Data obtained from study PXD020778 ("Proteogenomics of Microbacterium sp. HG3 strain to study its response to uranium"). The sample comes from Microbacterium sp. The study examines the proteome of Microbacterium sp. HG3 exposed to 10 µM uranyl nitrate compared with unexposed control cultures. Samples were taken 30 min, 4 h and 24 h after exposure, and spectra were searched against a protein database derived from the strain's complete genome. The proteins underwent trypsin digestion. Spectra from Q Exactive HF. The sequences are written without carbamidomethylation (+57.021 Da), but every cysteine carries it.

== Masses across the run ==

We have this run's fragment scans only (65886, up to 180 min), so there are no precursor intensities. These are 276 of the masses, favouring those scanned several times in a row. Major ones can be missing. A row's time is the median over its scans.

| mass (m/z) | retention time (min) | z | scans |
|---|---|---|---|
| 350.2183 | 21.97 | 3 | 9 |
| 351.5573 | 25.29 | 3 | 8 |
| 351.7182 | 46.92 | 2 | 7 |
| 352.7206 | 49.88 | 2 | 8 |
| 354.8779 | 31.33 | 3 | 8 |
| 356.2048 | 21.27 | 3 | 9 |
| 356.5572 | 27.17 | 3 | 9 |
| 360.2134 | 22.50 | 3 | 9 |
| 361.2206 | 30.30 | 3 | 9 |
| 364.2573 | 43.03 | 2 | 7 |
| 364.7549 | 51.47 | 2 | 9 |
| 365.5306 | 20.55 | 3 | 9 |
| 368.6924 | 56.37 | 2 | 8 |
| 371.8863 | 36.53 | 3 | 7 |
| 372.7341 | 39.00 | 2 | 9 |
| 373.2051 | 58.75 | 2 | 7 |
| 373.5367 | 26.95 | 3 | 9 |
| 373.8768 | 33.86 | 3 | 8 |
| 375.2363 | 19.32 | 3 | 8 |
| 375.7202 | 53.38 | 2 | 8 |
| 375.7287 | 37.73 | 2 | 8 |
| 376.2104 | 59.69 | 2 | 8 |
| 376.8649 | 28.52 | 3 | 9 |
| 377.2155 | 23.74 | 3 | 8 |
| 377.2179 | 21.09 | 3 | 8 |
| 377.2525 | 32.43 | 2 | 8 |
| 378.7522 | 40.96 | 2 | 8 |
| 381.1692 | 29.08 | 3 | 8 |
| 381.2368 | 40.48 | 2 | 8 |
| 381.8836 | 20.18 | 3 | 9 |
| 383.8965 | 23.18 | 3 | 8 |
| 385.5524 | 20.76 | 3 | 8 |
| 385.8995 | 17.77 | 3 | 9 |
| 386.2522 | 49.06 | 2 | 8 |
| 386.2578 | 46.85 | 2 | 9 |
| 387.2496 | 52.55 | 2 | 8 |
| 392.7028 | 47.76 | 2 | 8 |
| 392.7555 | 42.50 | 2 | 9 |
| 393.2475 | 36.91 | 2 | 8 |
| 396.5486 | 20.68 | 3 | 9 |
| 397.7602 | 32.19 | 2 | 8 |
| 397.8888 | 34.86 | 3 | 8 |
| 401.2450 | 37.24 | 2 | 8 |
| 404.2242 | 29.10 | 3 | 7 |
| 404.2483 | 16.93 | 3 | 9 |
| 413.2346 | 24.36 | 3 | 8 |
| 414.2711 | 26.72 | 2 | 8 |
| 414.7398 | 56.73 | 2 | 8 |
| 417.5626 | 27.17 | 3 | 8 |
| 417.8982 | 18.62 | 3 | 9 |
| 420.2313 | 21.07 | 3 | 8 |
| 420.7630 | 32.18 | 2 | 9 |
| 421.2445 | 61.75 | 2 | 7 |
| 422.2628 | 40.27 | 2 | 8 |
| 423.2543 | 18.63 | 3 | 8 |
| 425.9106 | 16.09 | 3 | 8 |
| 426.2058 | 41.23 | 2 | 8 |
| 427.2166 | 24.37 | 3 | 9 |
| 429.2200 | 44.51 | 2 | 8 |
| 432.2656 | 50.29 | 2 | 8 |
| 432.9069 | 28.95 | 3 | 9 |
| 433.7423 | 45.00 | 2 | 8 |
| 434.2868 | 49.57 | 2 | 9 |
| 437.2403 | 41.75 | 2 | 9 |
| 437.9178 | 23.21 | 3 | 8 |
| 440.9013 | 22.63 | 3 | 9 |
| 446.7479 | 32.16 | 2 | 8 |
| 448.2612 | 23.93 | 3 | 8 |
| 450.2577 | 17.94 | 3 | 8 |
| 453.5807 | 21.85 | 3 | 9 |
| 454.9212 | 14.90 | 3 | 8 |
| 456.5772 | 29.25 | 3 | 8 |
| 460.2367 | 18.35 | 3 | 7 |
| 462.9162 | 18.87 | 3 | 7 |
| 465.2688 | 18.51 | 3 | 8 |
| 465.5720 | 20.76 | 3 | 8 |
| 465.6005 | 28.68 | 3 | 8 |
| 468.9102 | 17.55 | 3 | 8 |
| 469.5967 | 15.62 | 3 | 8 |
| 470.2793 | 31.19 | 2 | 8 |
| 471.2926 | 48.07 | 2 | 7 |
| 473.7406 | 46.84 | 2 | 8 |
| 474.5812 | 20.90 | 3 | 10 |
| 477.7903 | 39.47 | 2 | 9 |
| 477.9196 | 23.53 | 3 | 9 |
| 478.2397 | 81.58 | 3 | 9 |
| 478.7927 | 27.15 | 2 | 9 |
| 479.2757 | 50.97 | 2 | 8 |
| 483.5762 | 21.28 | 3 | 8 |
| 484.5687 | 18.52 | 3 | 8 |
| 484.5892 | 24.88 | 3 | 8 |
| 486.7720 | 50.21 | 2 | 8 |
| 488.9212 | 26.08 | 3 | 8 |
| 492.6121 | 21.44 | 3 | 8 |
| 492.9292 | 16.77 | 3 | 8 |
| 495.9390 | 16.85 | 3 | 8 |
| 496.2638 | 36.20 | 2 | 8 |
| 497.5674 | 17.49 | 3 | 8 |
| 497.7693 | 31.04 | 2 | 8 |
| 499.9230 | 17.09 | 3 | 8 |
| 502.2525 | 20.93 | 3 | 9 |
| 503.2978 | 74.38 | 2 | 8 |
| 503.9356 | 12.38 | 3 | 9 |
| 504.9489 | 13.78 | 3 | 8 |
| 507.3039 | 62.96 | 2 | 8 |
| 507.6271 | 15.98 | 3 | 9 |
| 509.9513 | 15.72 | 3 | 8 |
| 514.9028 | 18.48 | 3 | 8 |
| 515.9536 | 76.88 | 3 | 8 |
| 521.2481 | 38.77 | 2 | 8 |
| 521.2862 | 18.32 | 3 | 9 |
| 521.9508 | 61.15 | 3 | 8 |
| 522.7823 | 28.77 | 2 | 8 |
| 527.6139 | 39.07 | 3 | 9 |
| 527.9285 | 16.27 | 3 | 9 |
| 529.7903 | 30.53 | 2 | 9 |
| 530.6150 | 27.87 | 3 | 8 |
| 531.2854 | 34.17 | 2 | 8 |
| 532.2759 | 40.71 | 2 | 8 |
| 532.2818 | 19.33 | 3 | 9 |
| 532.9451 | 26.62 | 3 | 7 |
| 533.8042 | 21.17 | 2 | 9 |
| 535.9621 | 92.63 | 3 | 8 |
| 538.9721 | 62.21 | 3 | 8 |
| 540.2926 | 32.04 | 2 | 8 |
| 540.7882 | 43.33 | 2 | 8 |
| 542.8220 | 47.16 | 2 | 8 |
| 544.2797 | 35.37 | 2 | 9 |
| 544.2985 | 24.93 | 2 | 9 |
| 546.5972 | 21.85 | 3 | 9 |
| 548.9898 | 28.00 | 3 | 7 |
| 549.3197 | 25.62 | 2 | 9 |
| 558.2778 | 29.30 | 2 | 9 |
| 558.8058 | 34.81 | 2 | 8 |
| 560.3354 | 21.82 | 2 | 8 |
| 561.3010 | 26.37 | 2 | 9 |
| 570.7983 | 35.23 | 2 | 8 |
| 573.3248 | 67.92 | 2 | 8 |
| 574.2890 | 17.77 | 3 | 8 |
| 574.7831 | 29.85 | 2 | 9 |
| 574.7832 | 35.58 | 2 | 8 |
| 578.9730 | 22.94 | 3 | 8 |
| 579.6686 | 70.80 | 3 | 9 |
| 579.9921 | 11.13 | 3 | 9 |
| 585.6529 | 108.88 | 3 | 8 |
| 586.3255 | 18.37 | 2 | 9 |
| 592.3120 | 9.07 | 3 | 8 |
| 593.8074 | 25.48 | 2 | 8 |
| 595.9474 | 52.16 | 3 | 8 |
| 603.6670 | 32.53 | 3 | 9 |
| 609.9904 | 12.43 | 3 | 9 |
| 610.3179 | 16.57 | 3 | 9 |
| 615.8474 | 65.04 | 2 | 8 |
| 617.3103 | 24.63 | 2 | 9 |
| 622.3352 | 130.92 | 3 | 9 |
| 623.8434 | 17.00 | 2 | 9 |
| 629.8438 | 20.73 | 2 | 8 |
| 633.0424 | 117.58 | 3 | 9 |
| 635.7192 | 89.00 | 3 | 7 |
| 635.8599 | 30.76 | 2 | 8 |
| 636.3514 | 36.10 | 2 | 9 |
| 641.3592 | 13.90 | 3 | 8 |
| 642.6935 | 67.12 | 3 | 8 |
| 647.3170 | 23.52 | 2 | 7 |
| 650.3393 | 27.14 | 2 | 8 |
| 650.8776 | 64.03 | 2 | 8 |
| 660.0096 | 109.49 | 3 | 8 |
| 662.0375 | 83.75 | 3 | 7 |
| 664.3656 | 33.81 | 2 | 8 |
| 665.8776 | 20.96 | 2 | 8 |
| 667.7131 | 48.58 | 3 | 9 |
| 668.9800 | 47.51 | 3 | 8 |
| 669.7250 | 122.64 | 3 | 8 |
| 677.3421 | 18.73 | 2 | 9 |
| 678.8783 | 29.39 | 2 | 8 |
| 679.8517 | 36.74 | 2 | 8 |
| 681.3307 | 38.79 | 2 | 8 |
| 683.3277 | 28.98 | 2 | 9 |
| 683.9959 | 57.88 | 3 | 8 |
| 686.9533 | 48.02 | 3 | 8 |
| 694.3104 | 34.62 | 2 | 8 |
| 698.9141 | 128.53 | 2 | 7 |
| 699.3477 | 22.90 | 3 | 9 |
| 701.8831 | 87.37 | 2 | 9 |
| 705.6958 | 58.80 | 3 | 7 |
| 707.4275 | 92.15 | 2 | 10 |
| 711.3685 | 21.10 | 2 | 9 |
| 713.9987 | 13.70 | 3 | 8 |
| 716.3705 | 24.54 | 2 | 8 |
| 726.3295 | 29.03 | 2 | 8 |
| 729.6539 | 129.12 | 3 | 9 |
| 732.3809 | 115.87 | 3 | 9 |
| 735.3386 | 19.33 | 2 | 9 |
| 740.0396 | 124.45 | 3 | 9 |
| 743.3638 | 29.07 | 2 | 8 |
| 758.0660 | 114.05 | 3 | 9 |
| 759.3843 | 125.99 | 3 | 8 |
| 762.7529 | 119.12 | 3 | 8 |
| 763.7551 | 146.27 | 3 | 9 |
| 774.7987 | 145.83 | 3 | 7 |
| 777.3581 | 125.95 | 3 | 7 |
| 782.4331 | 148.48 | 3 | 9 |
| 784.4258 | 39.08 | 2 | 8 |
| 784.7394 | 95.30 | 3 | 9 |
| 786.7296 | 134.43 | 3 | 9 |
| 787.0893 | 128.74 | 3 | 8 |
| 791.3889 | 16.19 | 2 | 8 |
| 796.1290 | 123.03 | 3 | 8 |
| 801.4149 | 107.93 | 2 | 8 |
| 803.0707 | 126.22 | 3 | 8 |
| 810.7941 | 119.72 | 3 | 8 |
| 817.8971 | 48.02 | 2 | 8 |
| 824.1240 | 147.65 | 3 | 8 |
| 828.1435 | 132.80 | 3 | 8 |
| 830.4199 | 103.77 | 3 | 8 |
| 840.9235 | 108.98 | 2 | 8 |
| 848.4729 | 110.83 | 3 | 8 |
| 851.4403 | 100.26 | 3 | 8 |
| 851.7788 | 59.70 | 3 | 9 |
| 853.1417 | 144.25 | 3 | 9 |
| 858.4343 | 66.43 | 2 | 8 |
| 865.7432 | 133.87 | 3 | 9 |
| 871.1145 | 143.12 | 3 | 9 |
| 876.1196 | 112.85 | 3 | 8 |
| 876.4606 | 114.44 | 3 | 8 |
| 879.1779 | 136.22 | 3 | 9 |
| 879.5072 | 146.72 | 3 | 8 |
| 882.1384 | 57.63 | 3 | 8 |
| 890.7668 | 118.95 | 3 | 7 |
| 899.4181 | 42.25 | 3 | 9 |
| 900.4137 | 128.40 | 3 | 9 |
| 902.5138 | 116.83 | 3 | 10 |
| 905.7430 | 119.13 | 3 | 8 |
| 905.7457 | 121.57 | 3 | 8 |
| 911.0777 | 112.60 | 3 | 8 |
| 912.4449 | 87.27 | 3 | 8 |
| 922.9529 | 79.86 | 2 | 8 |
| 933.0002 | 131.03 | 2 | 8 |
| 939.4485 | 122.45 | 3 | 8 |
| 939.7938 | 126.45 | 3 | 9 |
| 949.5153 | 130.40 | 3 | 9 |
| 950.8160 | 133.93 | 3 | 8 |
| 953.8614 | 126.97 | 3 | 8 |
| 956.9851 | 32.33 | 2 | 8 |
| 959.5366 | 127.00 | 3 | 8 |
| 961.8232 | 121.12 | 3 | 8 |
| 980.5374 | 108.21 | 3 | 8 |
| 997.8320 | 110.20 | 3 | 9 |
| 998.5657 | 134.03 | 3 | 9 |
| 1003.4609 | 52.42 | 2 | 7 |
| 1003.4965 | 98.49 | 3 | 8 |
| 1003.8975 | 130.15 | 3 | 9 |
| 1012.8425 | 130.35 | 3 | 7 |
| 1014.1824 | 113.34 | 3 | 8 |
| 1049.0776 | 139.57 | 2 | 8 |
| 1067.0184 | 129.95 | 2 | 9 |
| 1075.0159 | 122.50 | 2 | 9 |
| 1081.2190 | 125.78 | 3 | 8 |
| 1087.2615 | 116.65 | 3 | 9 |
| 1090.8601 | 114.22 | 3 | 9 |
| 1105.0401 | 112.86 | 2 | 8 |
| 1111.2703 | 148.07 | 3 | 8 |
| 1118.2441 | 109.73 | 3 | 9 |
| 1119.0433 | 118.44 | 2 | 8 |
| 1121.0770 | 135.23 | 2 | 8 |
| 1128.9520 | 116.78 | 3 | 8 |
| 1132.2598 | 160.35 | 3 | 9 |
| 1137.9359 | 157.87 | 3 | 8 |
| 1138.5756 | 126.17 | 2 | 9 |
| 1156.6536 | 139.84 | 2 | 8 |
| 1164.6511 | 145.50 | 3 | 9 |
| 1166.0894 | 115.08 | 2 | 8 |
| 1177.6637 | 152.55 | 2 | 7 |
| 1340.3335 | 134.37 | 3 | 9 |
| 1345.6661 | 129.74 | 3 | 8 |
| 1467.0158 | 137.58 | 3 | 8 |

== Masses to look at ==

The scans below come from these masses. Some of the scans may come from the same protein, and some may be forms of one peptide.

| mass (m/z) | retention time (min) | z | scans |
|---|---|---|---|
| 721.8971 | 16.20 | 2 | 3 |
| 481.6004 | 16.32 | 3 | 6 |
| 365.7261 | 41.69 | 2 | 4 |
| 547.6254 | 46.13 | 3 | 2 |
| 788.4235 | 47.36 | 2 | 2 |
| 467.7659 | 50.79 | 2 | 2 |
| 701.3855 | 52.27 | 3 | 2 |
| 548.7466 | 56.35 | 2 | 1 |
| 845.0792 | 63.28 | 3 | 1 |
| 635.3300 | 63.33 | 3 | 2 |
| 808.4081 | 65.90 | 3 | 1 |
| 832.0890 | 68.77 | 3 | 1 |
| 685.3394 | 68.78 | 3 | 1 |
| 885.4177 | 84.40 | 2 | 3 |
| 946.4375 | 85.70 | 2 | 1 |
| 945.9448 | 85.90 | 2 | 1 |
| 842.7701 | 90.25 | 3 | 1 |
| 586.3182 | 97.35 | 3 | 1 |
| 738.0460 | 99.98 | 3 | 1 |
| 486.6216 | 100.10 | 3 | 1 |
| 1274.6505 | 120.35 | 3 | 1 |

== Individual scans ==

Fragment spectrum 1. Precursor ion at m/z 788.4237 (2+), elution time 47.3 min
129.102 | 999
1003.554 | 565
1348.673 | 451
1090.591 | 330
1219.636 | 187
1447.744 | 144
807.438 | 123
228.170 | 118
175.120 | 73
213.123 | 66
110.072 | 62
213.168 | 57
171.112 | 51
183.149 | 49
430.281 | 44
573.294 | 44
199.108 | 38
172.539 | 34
Peak identities: 1003.554 (y9), 1348.673 (y12), 1090.591 (y10), 1219.636 (y11), 1447.744 (y13), 807.438 (y7), 228.170 (b2), 175.120 (y1), 430.281 (y4), 573.294 (b5)
Putative IDs:
  KVEESPVFTELAAR: firm
From: Putative proline/betaine transporter (PWF71_04965, A0AAJ5VD08, Microbacterium maritypicum)

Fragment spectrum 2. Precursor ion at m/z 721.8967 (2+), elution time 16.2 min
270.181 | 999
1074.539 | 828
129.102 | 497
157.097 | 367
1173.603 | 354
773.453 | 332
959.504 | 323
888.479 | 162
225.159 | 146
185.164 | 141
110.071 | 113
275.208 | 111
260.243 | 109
Peak identities: 270.181 (b3), 1074.539 (y10), 129.102 (a2), 157.097 (b2), 1173.603 (y11), 773.453 (y7), 888.479 (y8), 275.208 (y2)
Putative IDs:
  GVLVDADSPQSVKK: firm

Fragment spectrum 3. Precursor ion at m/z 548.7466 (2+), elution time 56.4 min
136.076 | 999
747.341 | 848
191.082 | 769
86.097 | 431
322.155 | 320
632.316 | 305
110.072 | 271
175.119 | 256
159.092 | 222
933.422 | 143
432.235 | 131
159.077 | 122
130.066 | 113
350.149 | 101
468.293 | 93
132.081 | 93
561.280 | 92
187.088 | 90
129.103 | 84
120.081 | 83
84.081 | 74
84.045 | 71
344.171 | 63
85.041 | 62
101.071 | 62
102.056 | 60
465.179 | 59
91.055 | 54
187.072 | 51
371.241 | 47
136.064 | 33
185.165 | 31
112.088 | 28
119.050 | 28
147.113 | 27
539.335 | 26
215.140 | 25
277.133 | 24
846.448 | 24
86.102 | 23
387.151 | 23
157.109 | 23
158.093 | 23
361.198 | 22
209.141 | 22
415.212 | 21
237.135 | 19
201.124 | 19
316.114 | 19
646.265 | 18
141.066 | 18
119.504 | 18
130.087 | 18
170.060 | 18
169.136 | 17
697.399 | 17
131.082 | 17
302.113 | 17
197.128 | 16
Peak identities: 136.076 (Y immonium), 747.341 (y6), 322.155 (a2), 632.316 (y5), 175.119 (y1), 159.092 (W immonium), 933.422 (y7), 432.235 (y3), 159.077 (int. DA-CO), 350.149 (b2), 561.280 (y4), 84.045 (E-H2O immonium), 344.171 (y2-NH3), 102.056 (E immonium), 465.179 (b3), 187.072 (int. DA), 112.088 (R-NH3 immonium), 387.151 (int. DAEA), 157.109 (y1-H2O), 158.093 (y1-NH3), 361.198 (y2), 415.212 (y3-NH3), 316.114 (int. DAE), 302.113 (int. WD)
Putative IDs:
  YWDAEAWR: firm
From: Phosphoribosylaminoimidazolesuccinocarboxamide synthase (NMQ05_01945, A0ACD4B7I9, Microbacterium maritypicum)

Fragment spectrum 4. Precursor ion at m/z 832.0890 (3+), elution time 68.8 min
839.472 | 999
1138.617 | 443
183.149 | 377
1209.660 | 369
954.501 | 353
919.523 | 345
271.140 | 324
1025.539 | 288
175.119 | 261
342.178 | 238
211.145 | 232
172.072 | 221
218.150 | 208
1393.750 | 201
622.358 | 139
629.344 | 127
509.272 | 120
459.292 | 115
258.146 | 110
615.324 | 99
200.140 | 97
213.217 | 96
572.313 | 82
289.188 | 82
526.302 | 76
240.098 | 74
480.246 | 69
Peak identities: 919.523 (y9), 218.150 (y2), 622.358 (b7), 459.292 (y5), 258.146 (b3), 200.140 (y2-H2O), 289.188 (y3)
Putative IDs:
  SGIPLGPDHEEEQSVSPIYGLAKA: good
From: Putative proline/betaine transporter (PWF71_04965, A0AAJ5VD08, Microbacterium maritypicum)

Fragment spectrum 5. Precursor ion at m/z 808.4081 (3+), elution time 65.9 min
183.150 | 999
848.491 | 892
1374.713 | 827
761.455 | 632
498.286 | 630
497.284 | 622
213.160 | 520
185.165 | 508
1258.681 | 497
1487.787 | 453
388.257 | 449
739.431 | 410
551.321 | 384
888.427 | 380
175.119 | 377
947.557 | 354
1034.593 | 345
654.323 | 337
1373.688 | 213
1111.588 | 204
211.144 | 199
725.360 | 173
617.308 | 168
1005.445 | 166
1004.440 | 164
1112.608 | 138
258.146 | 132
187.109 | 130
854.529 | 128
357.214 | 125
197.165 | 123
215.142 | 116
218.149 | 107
Compared with scan 4, this peptide measures about 71.04 Da lighter. The peaks in common include that scan's b3. Moved by the same mass: that scan's y3 to 218.149 (y2 here), y5 to 388.257 (y4 here), y9 to 848.491 (y8 here).
Peak identities: 848.491 (y8), 761.455 (y7), 388.257 (y4), 551.321 (y5), 947.557 (y9), 1034.593 (y10), 617.308 (int. PLGPDH), 258.146 (b3), 218.149 (y2)
Putative IDs:
  SGIPLGPDHEEEQSVSPIYGLAK: good
From: Putative proline/betaine transporter (PWF71_04965, A0AAJ5VD08, Microbacterium maritypicum)

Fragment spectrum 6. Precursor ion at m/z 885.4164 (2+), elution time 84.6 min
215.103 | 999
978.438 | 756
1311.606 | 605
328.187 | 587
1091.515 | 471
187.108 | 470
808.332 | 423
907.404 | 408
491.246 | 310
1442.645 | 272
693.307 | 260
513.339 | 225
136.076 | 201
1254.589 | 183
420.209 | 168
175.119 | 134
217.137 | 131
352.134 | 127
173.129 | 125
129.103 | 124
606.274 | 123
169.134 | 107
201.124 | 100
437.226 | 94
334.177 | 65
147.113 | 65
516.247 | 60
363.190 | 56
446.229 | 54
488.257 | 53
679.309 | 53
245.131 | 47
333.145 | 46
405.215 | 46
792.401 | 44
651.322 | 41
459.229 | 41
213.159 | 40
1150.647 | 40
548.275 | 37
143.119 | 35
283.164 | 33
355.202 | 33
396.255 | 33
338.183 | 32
Peak identities: 215.103 (b2), 978.438 (y10), 1311.606 (y13), 328.187 (b3), 1091.515 (y11), 187.108 (a2), 808.332 (y8), 907.404 (y9), 491.246 (y5), 1442.645 (y14), 693.307 (y7), 136.076 (Y immonium), 1254.589 (y12), 420.209 (y4), 217.137 (int. LM-CO), 352.134 (int. MGY), 129.103 (y1-H2O), 606.274 (y6), 334.177 (int. GYL), 147.113 (y1), 516.247 (b5), 363.190 (y3), 488.257 (a5), 679.309 (b6), 245.131 (int. LM), 405.215 (int. GYLA), 792.401 (b7), 459.229 (b4), 213.159 (int. VL)
Putative IDs:
  DVLMGYLAVDSDAGSEK: firm
From: UPF0182 protein F6W70_05645 (F6W70_05645, A0AAD3ZZE3, Microbacterium maritypicum)

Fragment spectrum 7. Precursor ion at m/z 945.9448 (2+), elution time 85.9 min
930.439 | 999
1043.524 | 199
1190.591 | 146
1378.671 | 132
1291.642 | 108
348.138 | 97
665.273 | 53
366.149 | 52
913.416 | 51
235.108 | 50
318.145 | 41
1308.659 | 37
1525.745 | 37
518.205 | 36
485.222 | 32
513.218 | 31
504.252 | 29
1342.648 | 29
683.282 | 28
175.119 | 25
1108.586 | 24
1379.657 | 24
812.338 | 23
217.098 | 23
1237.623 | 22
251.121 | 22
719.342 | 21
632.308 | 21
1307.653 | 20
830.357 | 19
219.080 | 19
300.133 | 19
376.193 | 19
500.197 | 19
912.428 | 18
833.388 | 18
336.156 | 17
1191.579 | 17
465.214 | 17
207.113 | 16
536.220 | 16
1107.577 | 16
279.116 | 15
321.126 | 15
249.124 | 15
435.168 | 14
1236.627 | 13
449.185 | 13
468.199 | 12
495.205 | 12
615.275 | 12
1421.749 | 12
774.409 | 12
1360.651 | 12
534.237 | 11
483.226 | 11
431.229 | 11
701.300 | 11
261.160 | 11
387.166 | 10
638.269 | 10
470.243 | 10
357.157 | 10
Peak identities: 930.439 (y10), 1043.524 (y11), 1190.591 (y12), 1378.671 (y14), 1291.642 (y13), 348.138 (b3-H2O), 366.149 (b3), 913.416 (y10-NH3), 235.108 (b2), 318.145 (int. FST-H2O), 1525.745 (y15), 485.222 (a4), 513.218 (b4), 504.252 (y6), 683.282 (b6-H2O), 175.119 (y1), 217.098 (b2-H2O), 251.121 (int. MF-CO), 719.342 (y8), 632.308 (y7), 830.357 (b7-H2O), 219.080 (int. SM), 376.193 (y4), 912.428 (y10-H2O), 833.388 (y9), 336.156 (int. FST), 207.113 (a2), 279.116 (int. MF), 249.124 (int. TF), 495.205 (b4-H2O), 1360.651 (y14-H2O), 483.226 (int. FSTF), 701.300 (b6), 261.160 (int. FI)
Putative IDs:
  FSMFSTFIPNSQGAGGSR: firm
From: UPF0182 protein F6W70_05645 (F6W70_05645, A0AAD3ZZE3, Microbacterium maritypicum)

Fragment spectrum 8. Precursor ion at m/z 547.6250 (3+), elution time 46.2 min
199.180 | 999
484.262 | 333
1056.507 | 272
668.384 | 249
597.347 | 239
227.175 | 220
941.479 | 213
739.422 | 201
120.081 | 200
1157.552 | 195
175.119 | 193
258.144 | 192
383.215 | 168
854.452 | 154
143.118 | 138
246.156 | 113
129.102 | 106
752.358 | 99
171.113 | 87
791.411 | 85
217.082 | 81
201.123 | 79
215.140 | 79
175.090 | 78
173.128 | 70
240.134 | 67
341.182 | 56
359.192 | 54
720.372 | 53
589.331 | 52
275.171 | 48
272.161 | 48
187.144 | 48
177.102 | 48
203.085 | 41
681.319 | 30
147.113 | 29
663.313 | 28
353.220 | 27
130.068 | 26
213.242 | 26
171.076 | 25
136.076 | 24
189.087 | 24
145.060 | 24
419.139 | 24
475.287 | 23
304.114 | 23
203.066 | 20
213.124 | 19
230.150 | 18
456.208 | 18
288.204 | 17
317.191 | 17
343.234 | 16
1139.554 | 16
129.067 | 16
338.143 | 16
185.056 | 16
Peak identities: 199.180 (a2), 484.262 (y4), 1056.507 (y10), 668.384 (y6), 597.347 (y5), 227.175 (b2), 941.479 (y9), 739.422 (y7), 1157.552 (y11), 175.119 (y1), 258.144 (int. LSG), 383.215 (y3), 854.452 (y8), 143.118 (int. GL-CO), 246.156 (y2), 171.113 (int. GL), 217.082 (int. TD), 201.123 (int. LS), 215.140 (int. LT), 173.128 (int. LS-CO), 240.134 (int. LSG-H2O), 359.192 (int. SGLT), 272.161 (int. GLT), 187.144 (int. LT-CO), 353.220 (b4-H2O), 189.087 (int. TD-CO), 145.060 (int. SG), 419.139 (int. TDSD), 304.114 (int. TDS), 203.066 (int. DS), 1139.554 (y11-H2O), 185.056 (int. DS-H2O)
Putative IDs:
  LLSGLTDSDAALTHAR: firm
From: a variant or close relative of DNA repair protein RecN (recN, A0AAJ6AQU4, Microbacterium maritypicum)

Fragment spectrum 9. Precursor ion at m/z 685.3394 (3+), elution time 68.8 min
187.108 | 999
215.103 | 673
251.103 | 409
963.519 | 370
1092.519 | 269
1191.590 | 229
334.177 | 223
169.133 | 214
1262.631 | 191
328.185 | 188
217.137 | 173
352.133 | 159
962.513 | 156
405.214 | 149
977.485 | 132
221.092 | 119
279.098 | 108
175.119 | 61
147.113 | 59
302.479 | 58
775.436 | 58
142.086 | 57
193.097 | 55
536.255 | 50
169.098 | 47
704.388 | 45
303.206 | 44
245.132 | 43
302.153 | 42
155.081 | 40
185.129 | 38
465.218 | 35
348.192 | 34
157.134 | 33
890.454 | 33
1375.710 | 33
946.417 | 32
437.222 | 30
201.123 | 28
Relative to scan 6, this peptide measures about 284.18 Da heavier. Recurring here: scan 6's b2, b3 and y1. Moved by the same mass: that scan's y4 to 704.388 (y7 here), y5 to 775.436 (y8 here), y6 to 890.454 (y9 here), y7 to 977.485 (y10 here), y8 to 1092.519 (y11 here).
Peak identities: 187.108 (a2), 215.103 (b2), 1092.519 (y11), 1191.590 (y12), 334.177 (int. GYL), 1262.631 (y13), 328.185 (b3), 217.137 (int. LM-CO), 352.133 (int. MGY), 962.513 (b9), 405.214 (int. GYLA), 977.485 (y10), 221.092 (int. GY), 147.113 (y1), 775.436 (y8), 193.097 (int. GY-CO), 704.388 (y7), 303.206 (y3), 245.132 (int. LM), 302.153 (int. LMG), 185.129 (int. LA), 465.218 (int. LMGY), 348.192 (int. YLA), 157.134 (int. LA-CO), 890.454 (y9), 1375.710 (y14), 437.222 (y9-NH3++)
Putative IDs:
  DVLMGYLAVDSDAGSEKGVK: firm
From: UPF0182 protein F6W70_05645 (F6W70_05645, A0AAD3ZZE3, Microbacterium maritypicum)

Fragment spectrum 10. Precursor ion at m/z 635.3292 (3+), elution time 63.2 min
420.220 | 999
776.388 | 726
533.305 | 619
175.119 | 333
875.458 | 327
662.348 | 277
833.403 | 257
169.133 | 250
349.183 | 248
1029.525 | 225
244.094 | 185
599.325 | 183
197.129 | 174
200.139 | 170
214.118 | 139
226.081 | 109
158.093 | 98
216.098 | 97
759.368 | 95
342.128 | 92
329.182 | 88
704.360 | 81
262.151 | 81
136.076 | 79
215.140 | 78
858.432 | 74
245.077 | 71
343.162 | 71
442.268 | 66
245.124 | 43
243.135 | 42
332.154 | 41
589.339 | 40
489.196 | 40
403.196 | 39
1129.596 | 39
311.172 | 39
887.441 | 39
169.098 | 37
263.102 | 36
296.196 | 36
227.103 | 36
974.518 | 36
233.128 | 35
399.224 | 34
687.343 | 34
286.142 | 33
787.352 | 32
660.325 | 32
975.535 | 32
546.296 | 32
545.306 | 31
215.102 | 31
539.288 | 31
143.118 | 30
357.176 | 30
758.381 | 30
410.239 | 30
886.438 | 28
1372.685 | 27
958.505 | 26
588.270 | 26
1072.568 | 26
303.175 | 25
Peak identities: 420.220 (y4), 776.388 (y7), 533.305 (y5), 175.119 (y1), 875.458 (y8), 662.348 (y6), 833.403 (b7), 169.133 (int. PV-CO), 349.183 (y3), 1029.525 (b9), 244.094 (int. NE), 197.129 (int. PV), 200.139 (b2), 214.118 (int. VN), 226.081 (int. NE-H2O), 158.093 (y1-NH3), 216.098 (int. NE-CO), 759.368 (y7-NH3), 342.128 (int. DEP), 329.182 (b3), 704.360 (b6), 262.151 (y2), 215.140 (int. EL-CO), 858.432 (y8-NH3), 245.077 (int. DE), 343.162 (int. VNE), 442.268 (b4), 245.124 (y2-NH3), 243.135 (int. EL), 332.154 (y3-NH3), 589.339 (b5), 489.196 (int. FDEP), 403.196 (y4-NH3), 311.172 (b3-H2O), 263.102 (int. FD), 296.196 (int. PVV), 227.103 (int. EP), 974.518 (y9), 357.176 (int. NEI), 758.381 (y7-H2O), 410.239 (int. PVVN)
Putative IDs:
  AKELFDEPVVNEIASSR: firm

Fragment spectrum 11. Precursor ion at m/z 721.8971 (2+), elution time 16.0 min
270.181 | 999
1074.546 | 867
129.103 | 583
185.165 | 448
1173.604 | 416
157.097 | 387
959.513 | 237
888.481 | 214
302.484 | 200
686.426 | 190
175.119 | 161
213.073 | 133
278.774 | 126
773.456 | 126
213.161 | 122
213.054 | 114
The same precursor as scan 2 and at about the same time. The peaks in common include scan 2's b2, b3, y7, y8, y10 and y11.
Peak identities: 270.181 (b3), 1074.546 (y10), 129.103 (a2), 185.165 (int. VL-CO), 1173.604 (y11), 157.097 (b2), 959.513 (y9), 888.481 (y8), 686.426 (y6), 773.456 (y7), 213.161 (int. VL)
Putative IDs:
  GVLVDADSPQSVKK: firm

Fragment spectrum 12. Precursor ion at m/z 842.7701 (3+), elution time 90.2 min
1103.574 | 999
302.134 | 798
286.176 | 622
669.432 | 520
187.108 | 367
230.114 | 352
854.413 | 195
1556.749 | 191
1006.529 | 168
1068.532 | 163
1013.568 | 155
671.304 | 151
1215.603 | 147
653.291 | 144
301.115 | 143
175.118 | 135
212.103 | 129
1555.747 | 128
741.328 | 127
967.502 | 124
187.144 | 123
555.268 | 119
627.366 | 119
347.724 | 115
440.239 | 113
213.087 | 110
Peak identities: 1103.574 (b21-H2O++), 286.176 (b3), 230.114 (int. QT), 854.413 (y7), 1556.749 (y14 isotope), 1068.532 (y9), 1215.603 (y10), 175.118 (y1), 212.103 (int. QT-H2O), 1555.747 (y14), 741.328 (y6), 967.502 (y8), 555.268 (y4), 440.239 (y3), 213.087 (int. PD)
Putative IDs:
  TALIQTIETPDGAFTILADDHQR: good

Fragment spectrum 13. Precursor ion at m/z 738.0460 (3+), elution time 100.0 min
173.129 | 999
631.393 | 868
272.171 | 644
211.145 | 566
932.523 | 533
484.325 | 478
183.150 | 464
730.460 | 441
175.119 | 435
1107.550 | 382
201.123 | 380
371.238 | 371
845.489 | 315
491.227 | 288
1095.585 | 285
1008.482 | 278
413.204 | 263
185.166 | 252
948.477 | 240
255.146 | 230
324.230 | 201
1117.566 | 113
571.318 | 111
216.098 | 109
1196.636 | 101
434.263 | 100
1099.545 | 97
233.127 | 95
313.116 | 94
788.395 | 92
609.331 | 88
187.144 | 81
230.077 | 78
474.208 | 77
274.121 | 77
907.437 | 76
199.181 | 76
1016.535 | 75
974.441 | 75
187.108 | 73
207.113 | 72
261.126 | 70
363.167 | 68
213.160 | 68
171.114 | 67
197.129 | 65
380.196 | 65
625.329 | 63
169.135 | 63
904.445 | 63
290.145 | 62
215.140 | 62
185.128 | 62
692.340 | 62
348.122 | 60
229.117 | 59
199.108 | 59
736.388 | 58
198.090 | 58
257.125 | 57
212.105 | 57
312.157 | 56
Peak identities: 173.129 (int. TV-CO), 631.393 (y5), 272.171 (y2), 932.523 (y8), 484.325 (y4), 730.460 (y6), 175.119 (y1), 201.123 (int. TV), 371.238 (y3), 845.489 (y7), 491.227 (b5), 1095.585 (y9), 413.204 (int. PTVD), 185.166 (int. LV-CO), 255.146 (y2-NH3), 216.098 (int. SGA), 1196.636 (y10), 1099.545 (b11-H2O), 788.395 (b8), 187.144 (int. LT-CO), 274.121 (b3-H2O), 207.113 (a2), 363.167 (b4), 213.160 (int. LV), 171.114 (int. PT-CO), 197.129 (int. VP), 169.135 (int. VP-CO), 215.140 (int. LT), 229.117 (int. DL), 199.108 (int. PT), 198.090 (int. SGA-H2O), 257.125 (int. GAQ)
Putative IDs:
  FSGAQPTVDLTYSDVFLVPR: firm

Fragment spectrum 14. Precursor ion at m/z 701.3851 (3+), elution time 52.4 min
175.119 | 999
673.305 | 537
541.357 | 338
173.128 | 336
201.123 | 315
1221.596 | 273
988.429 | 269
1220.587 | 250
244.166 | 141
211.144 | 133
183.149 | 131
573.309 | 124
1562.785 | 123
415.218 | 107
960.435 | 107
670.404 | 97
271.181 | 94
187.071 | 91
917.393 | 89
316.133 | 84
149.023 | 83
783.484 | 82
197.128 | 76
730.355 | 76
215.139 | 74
Peak identities: 175.119 (y1), 541.357 (y4), 173.128 (a2), 201.123 (b2), 1221.596 (b10 isotope), 1220.587 (b10), 211.144 (int. PL), 183.149 (int. PL-CO), 670.404 (y5), 271.181 (y4++), 783.484 (y6)
Putative IDs:
  LSSQLDRYQEVIEPLRR: good
From: UPF0182 protein F6W70_05645 (F6W70_05645, A0AAD3ZZE3, Microbacterium maritypicum)

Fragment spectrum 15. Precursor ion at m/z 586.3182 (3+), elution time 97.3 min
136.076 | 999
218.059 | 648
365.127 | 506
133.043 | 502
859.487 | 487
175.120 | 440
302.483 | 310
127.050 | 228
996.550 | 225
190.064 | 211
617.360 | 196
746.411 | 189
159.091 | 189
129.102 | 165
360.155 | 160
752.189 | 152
Peak identities: 218.059 (b2), 365.127 (b3), 133.043 (a1), 859.487 (y7), 175.120 (y1), 996.550 (y8), 190.064 (a2), 617.360 (y5), 746.411 (y6)
Putative IDs:
  CGFLGLLHLEIVTER: firm

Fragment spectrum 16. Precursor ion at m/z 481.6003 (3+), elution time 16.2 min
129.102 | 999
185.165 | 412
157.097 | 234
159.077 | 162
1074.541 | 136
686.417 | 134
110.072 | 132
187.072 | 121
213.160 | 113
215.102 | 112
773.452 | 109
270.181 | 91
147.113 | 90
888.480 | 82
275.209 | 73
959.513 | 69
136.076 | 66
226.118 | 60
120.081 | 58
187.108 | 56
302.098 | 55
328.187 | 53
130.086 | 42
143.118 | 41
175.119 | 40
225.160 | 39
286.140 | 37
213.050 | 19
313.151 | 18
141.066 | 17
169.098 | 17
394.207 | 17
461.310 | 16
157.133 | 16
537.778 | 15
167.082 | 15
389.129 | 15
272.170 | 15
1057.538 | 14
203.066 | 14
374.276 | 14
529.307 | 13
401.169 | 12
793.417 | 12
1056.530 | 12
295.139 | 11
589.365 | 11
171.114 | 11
The same neutral mass as scan 2, at another charge and at about the same time. Shared peaks include that scan's b2, b3, y2, y7, y8 and y10.
Peak identities: 129.102 (a2), 185.165 (int. VL-CO), 157.097 (b2), 159.077 (int. DA-CO), 1074.541 (y10), 686.417 (y6), 187.072 (int. DA), 213.160 (int. VL), 215.102 (int. VD), 773.452 (y7), 270.181 (b3), 147.113 (y1), 888.480 (y8), 275.209 (y2), 959.513 (y9), 226.118 (int. PQ), 187.108 (int. SV), 302.098 (int. DAD), 328.187 (int. LVD), 130.086 (y1-NH3), 286.140 (int. VDA), 313.151 (int. SPQ), 169.098 (int. SV-H2O), 461.310 (y4), 537.778 (y10++), 389.129 (int. DADS), 1057.538 (y10-H2O isotope), 203.066 (int. DS), 374.276 (y3), 401.169 (int. VDAD), 1056.530 (y10-H2O), 295.139 (int. SPQ-H2O), 589.365 (y5)
Putative IDs:
  GVLVDADSPQSVKK: firm

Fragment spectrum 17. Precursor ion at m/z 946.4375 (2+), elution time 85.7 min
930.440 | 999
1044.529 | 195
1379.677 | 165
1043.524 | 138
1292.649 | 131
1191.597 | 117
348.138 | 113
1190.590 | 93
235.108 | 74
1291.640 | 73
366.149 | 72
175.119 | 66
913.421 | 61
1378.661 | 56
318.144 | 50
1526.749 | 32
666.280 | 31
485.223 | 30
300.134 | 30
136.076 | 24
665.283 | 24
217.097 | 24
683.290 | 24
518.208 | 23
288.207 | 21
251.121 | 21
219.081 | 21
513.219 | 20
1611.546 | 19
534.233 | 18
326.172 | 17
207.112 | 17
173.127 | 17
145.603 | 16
Peak identities: none made
Putative IDs: not identified

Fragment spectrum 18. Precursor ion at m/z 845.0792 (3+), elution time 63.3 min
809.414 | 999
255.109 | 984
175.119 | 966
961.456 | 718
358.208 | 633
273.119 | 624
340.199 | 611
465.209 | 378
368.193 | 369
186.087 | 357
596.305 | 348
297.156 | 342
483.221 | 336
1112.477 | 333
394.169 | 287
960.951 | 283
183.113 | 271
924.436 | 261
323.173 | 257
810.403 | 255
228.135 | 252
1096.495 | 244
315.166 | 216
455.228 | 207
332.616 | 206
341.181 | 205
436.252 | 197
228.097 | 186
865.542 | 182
Peak identities: 809.414 (y7), 255.109 (b4-H2O), 175.119 (y1), 273.119 (b4), 368.193 (b5-H2O), 186.087 (b3), 596.305 (b7-NH3), 297.156 (int. SLN-H2O), 483.221 (b6-NH3), 960.951 (y17++), 924.436 (y8), 228.135 (int. LN), 1096.495 (y10), 315.166 (int. SLN)
Putative IDs:
  GGASLNLPDEEVVRGDDGTYAIER: good

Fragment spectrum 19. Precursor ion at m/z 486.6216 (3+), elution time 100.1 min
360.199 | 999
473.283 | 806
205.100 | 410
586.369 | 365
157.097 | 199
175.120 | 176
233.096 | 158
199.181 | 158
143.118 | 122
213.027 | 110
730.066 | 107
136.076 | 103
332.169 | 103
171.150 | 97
Peak identities: 360.199 (y3), 473.283 (y4), 205.100 (a2), 586.369 (y5), 175.120 (y1), 233.096 (b2)
Putative IDs:
  TMVVTGLGLLLGQR: good
From: DNA repair protein RecN (recN, A0AAJ6AQU4, Microbacterium maritypicum)

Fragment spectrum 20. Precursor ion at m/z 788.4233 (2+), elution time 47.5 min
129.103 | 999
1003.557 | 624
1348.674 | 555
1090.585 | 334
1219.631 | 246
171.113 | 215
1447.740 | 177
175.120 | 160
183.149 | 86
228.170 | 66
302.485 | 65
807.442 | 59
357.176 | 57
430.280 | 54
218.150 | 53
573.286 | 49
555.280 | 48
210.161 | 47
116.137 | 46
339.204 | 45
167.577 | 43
Same precursor as scan 1 and at about the same time. Shared peaks include that scan's y1, y4, y7, y9, y10, y11, y12 and y13.
Peak identities: 1003.557 (y9), 1348.674 (y12), 1090.585 (y10), 1219.631 (y11), 1447.740 (y13), 175.120 (y1), 228.170 (b2), 807.442 (y7), 430.280 (y4), 573.286 (b5), 555.280 (b5-H2O), 210.161 (b2-H2O), 339.204 (b3-H2O)
Putative IDs:
  KVEESPVFTELAAR: firm
From: Putative proline/betaine transporter (PWF71_04965, A0AAJ5VD08, Microbacterium maritypicum)

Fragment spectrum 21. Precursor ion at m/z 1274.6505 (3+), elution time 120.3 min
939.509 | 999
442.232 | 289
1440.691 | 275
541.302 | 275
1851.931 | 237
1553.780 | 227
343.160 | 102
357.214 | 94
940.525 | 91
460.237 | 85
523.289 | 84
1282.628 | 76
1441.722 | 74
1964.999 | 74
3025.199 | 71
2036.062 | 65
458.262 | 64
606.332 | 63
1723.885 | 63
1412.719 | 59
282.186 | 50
Peak identities: 939.509 (y9), 1440.691 (y16), 541.302 (b6-H2O), 1851.931 (y21), 1553.780 (y17), 357.214 (b4), 1282.628 (y14), 2036.062 (y23), 458.262 (b5), 606.332 (y6), 1723.885 (y19)
Putative IDs:
  SAVVTTPMITEADIDEIALGAAVLGTGGGGDPHVGSLMAK: good

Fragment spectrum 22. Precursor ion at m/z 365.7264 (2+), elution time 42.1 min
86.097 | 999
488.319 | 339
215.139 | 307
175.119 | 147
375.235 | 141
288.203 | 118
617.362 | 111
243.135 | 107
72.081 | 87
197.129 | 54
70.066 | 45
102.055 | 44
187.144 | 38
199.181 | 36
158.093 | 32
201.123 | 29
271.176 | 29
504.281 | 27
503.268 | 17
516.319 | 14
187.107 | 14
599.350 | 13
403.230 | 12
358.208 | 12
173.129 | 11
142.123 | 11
Peak identities: 86.097 (L/I immonium), 215.139 (b2), 617.362 (y6), 72.081 (V immonium), 197.129 (b2-H2O), 187.144 (a2), 516.319 (y5), 599.350 (y6-H2O)
Putative IDs:
  LTAAVQK: fair
From: UPF0182 protein F6W70_05645 (F6W70_05645, A0AAD3ZZE3, Microbacterium maritypicum), if the peptide is right

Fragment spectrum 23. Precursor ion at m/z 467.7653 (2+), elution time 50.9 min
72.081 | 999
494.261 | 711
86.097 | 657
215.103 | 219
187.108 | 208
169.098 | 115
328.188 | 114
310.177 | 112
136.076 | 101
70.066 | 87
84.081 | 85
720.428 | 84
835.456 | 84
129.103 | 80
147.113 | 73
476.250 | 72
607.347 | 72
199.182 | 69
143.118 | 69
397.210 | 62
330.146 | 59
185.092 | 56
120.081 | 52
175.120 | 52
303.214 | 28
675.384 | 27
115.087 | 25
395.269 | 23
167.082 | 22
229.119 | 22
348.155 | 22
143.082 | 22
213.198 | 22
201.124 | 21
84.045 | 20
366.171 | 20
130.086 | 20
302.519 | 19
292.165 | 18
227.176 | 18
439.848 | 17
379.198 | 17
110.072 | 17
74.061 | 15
Peak identities: 72.081 (V immonium), 494.261 (y4), 86.097 (L/I immonium), 215.103 (b2), 187.108 (a2), 328.188 (b3), 310.177 (y2), 136.076 (Y immonium), 70.066 (P immonium), 84.081 (K-NH3 immonium), 720.428 (y6), 835.456 (y7), 129.103 (y1-H2O), 147.113 (y1), 476.250 (y4-H2O), 607.347 (y5), 199.182 (int. LI-CO), 397.210 (y3), 330.146 (int. PSY-H2O), 185.092 (int. PS), 167.082 (int. PS-H2O), 229.119 (int. DL), 348.155 (int. PSY), 201.124 (int. DL-CO), 130.086 (y1-NH3), 292.165 (y2-H2O), 227.176 (int. LI), 379.198 (y3-H2O)
Putative IDs:
  VDLIPSYK: fair
  VDLLPSYK: speculative
These differ only by I and L, which have the same mass.
From: 5'-3' exonuclease (F6W70_10170, A0AAD3X5B6, Microbacterium maritypicum)

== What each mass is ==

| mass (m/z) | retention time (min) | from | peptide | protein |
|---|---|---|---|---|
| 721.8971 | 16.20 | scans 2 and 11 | GVLVDADSPQSVKK | - |
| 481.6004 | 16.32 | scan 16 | GVLVDADSPQSVKK | - |
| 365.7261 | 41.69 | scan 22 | LTAAVQK (uncertain) | UPF0182 protein F6W70_05645 (A0AAD3ZZE3), if the peptide is right |
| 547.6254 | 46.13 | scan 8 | LLSGLTDSDAALTHAR | a variant or close relative of recN |
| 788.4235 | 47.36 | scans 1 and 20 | KVEESPVFTELAAR | Putative proline/betaine transporter (A0AAJ5VD08) |
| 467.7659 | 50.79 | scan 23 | VDLIPSYK (I or L uncertain) | 5'-3' exonuclease (A0AAD3X5B6) |
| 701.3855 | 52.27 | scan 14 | LSSQLDRYQEVIEPLRR | UPF0182 protein F6W70_05645 (A0AAD3ZZE3) |
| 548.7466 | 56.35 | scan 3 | YWDAEAWR | Phosphoribosylaminoimidazolesuccinocarboxamide synthase (A0ACD4B7I9) |
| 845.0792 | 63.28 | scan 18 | GGASLNLPDEEVVRGDDGTYAIER | - |
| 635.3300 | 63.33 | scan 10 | AKELFDEPVVNEIASSR | - |
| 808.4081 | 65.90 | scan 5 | SGIPLGPDHEEEQSVSPIYGLAK | Putative proline/betaine transporter (A0AAJ5VD08) |
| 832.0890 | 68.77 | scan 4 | SGIPLGPDHEEEQSVSPIYGLAKA | Putative proline/betaine transporter (A0AAJ5VD08) |
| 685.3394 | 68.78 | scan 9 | DVLMGYLAVDSDAGSEKGVK | UPF0182 protein F6W70_05645 (A0AAD3ZZE3) |
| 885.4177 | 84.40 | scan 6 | DVLMGYLAVDSDAGSEK | UPF0182 protein F6W70_05645 (A0AAD3ZZE3) |
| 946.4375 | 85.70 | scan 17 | not assigned | - |
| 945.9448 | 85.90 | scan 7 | FSMFSTFIPNSQGAGGSR | UPF0182 protein F6W70_05645 (A0AAD3ZZE3) |
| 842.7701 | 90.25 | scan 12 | TALIQTIETPDGAFTILADDHQR | - |
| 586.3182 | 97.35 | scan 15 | CGFLGLLHLEIVTER | - |
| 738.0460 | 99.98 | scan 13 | FSGAQPTVDLTYSDVFLVPR | - |
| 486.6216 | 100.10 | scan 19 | TMVVTGLGLLLGQR | recN |
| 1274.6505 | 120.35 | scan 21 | SAVVTTPMITEADIDEIALGAAVLGTGGGGDPHVGSLMAK | - |

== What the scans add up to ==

- Scans 1, 4, 5 and 20: 3 peptides of Putative proline/betaine transporter (PWF71_04965, A0AAJ5VD08, Microbacterium maritypicum). These scans cover residues 218-231 and 436-459 of its 459 residues.
- Scans 6, 7, 9 and 14: 4 peptides of UPF0182 protein F6W70_05645 (F6W70_05645, A0AAD3ZZE3, Microbacterium maritypicum). These scans cover residues 95-111 and 739-776 of its 970 residues. Scan 22 may belong here too.
- Scans 8 and 19: 2 peptides of DNA repair protein RecN (recN, A0AAJ6AQU4, Microbacterium maritypicum) or of its close relatives.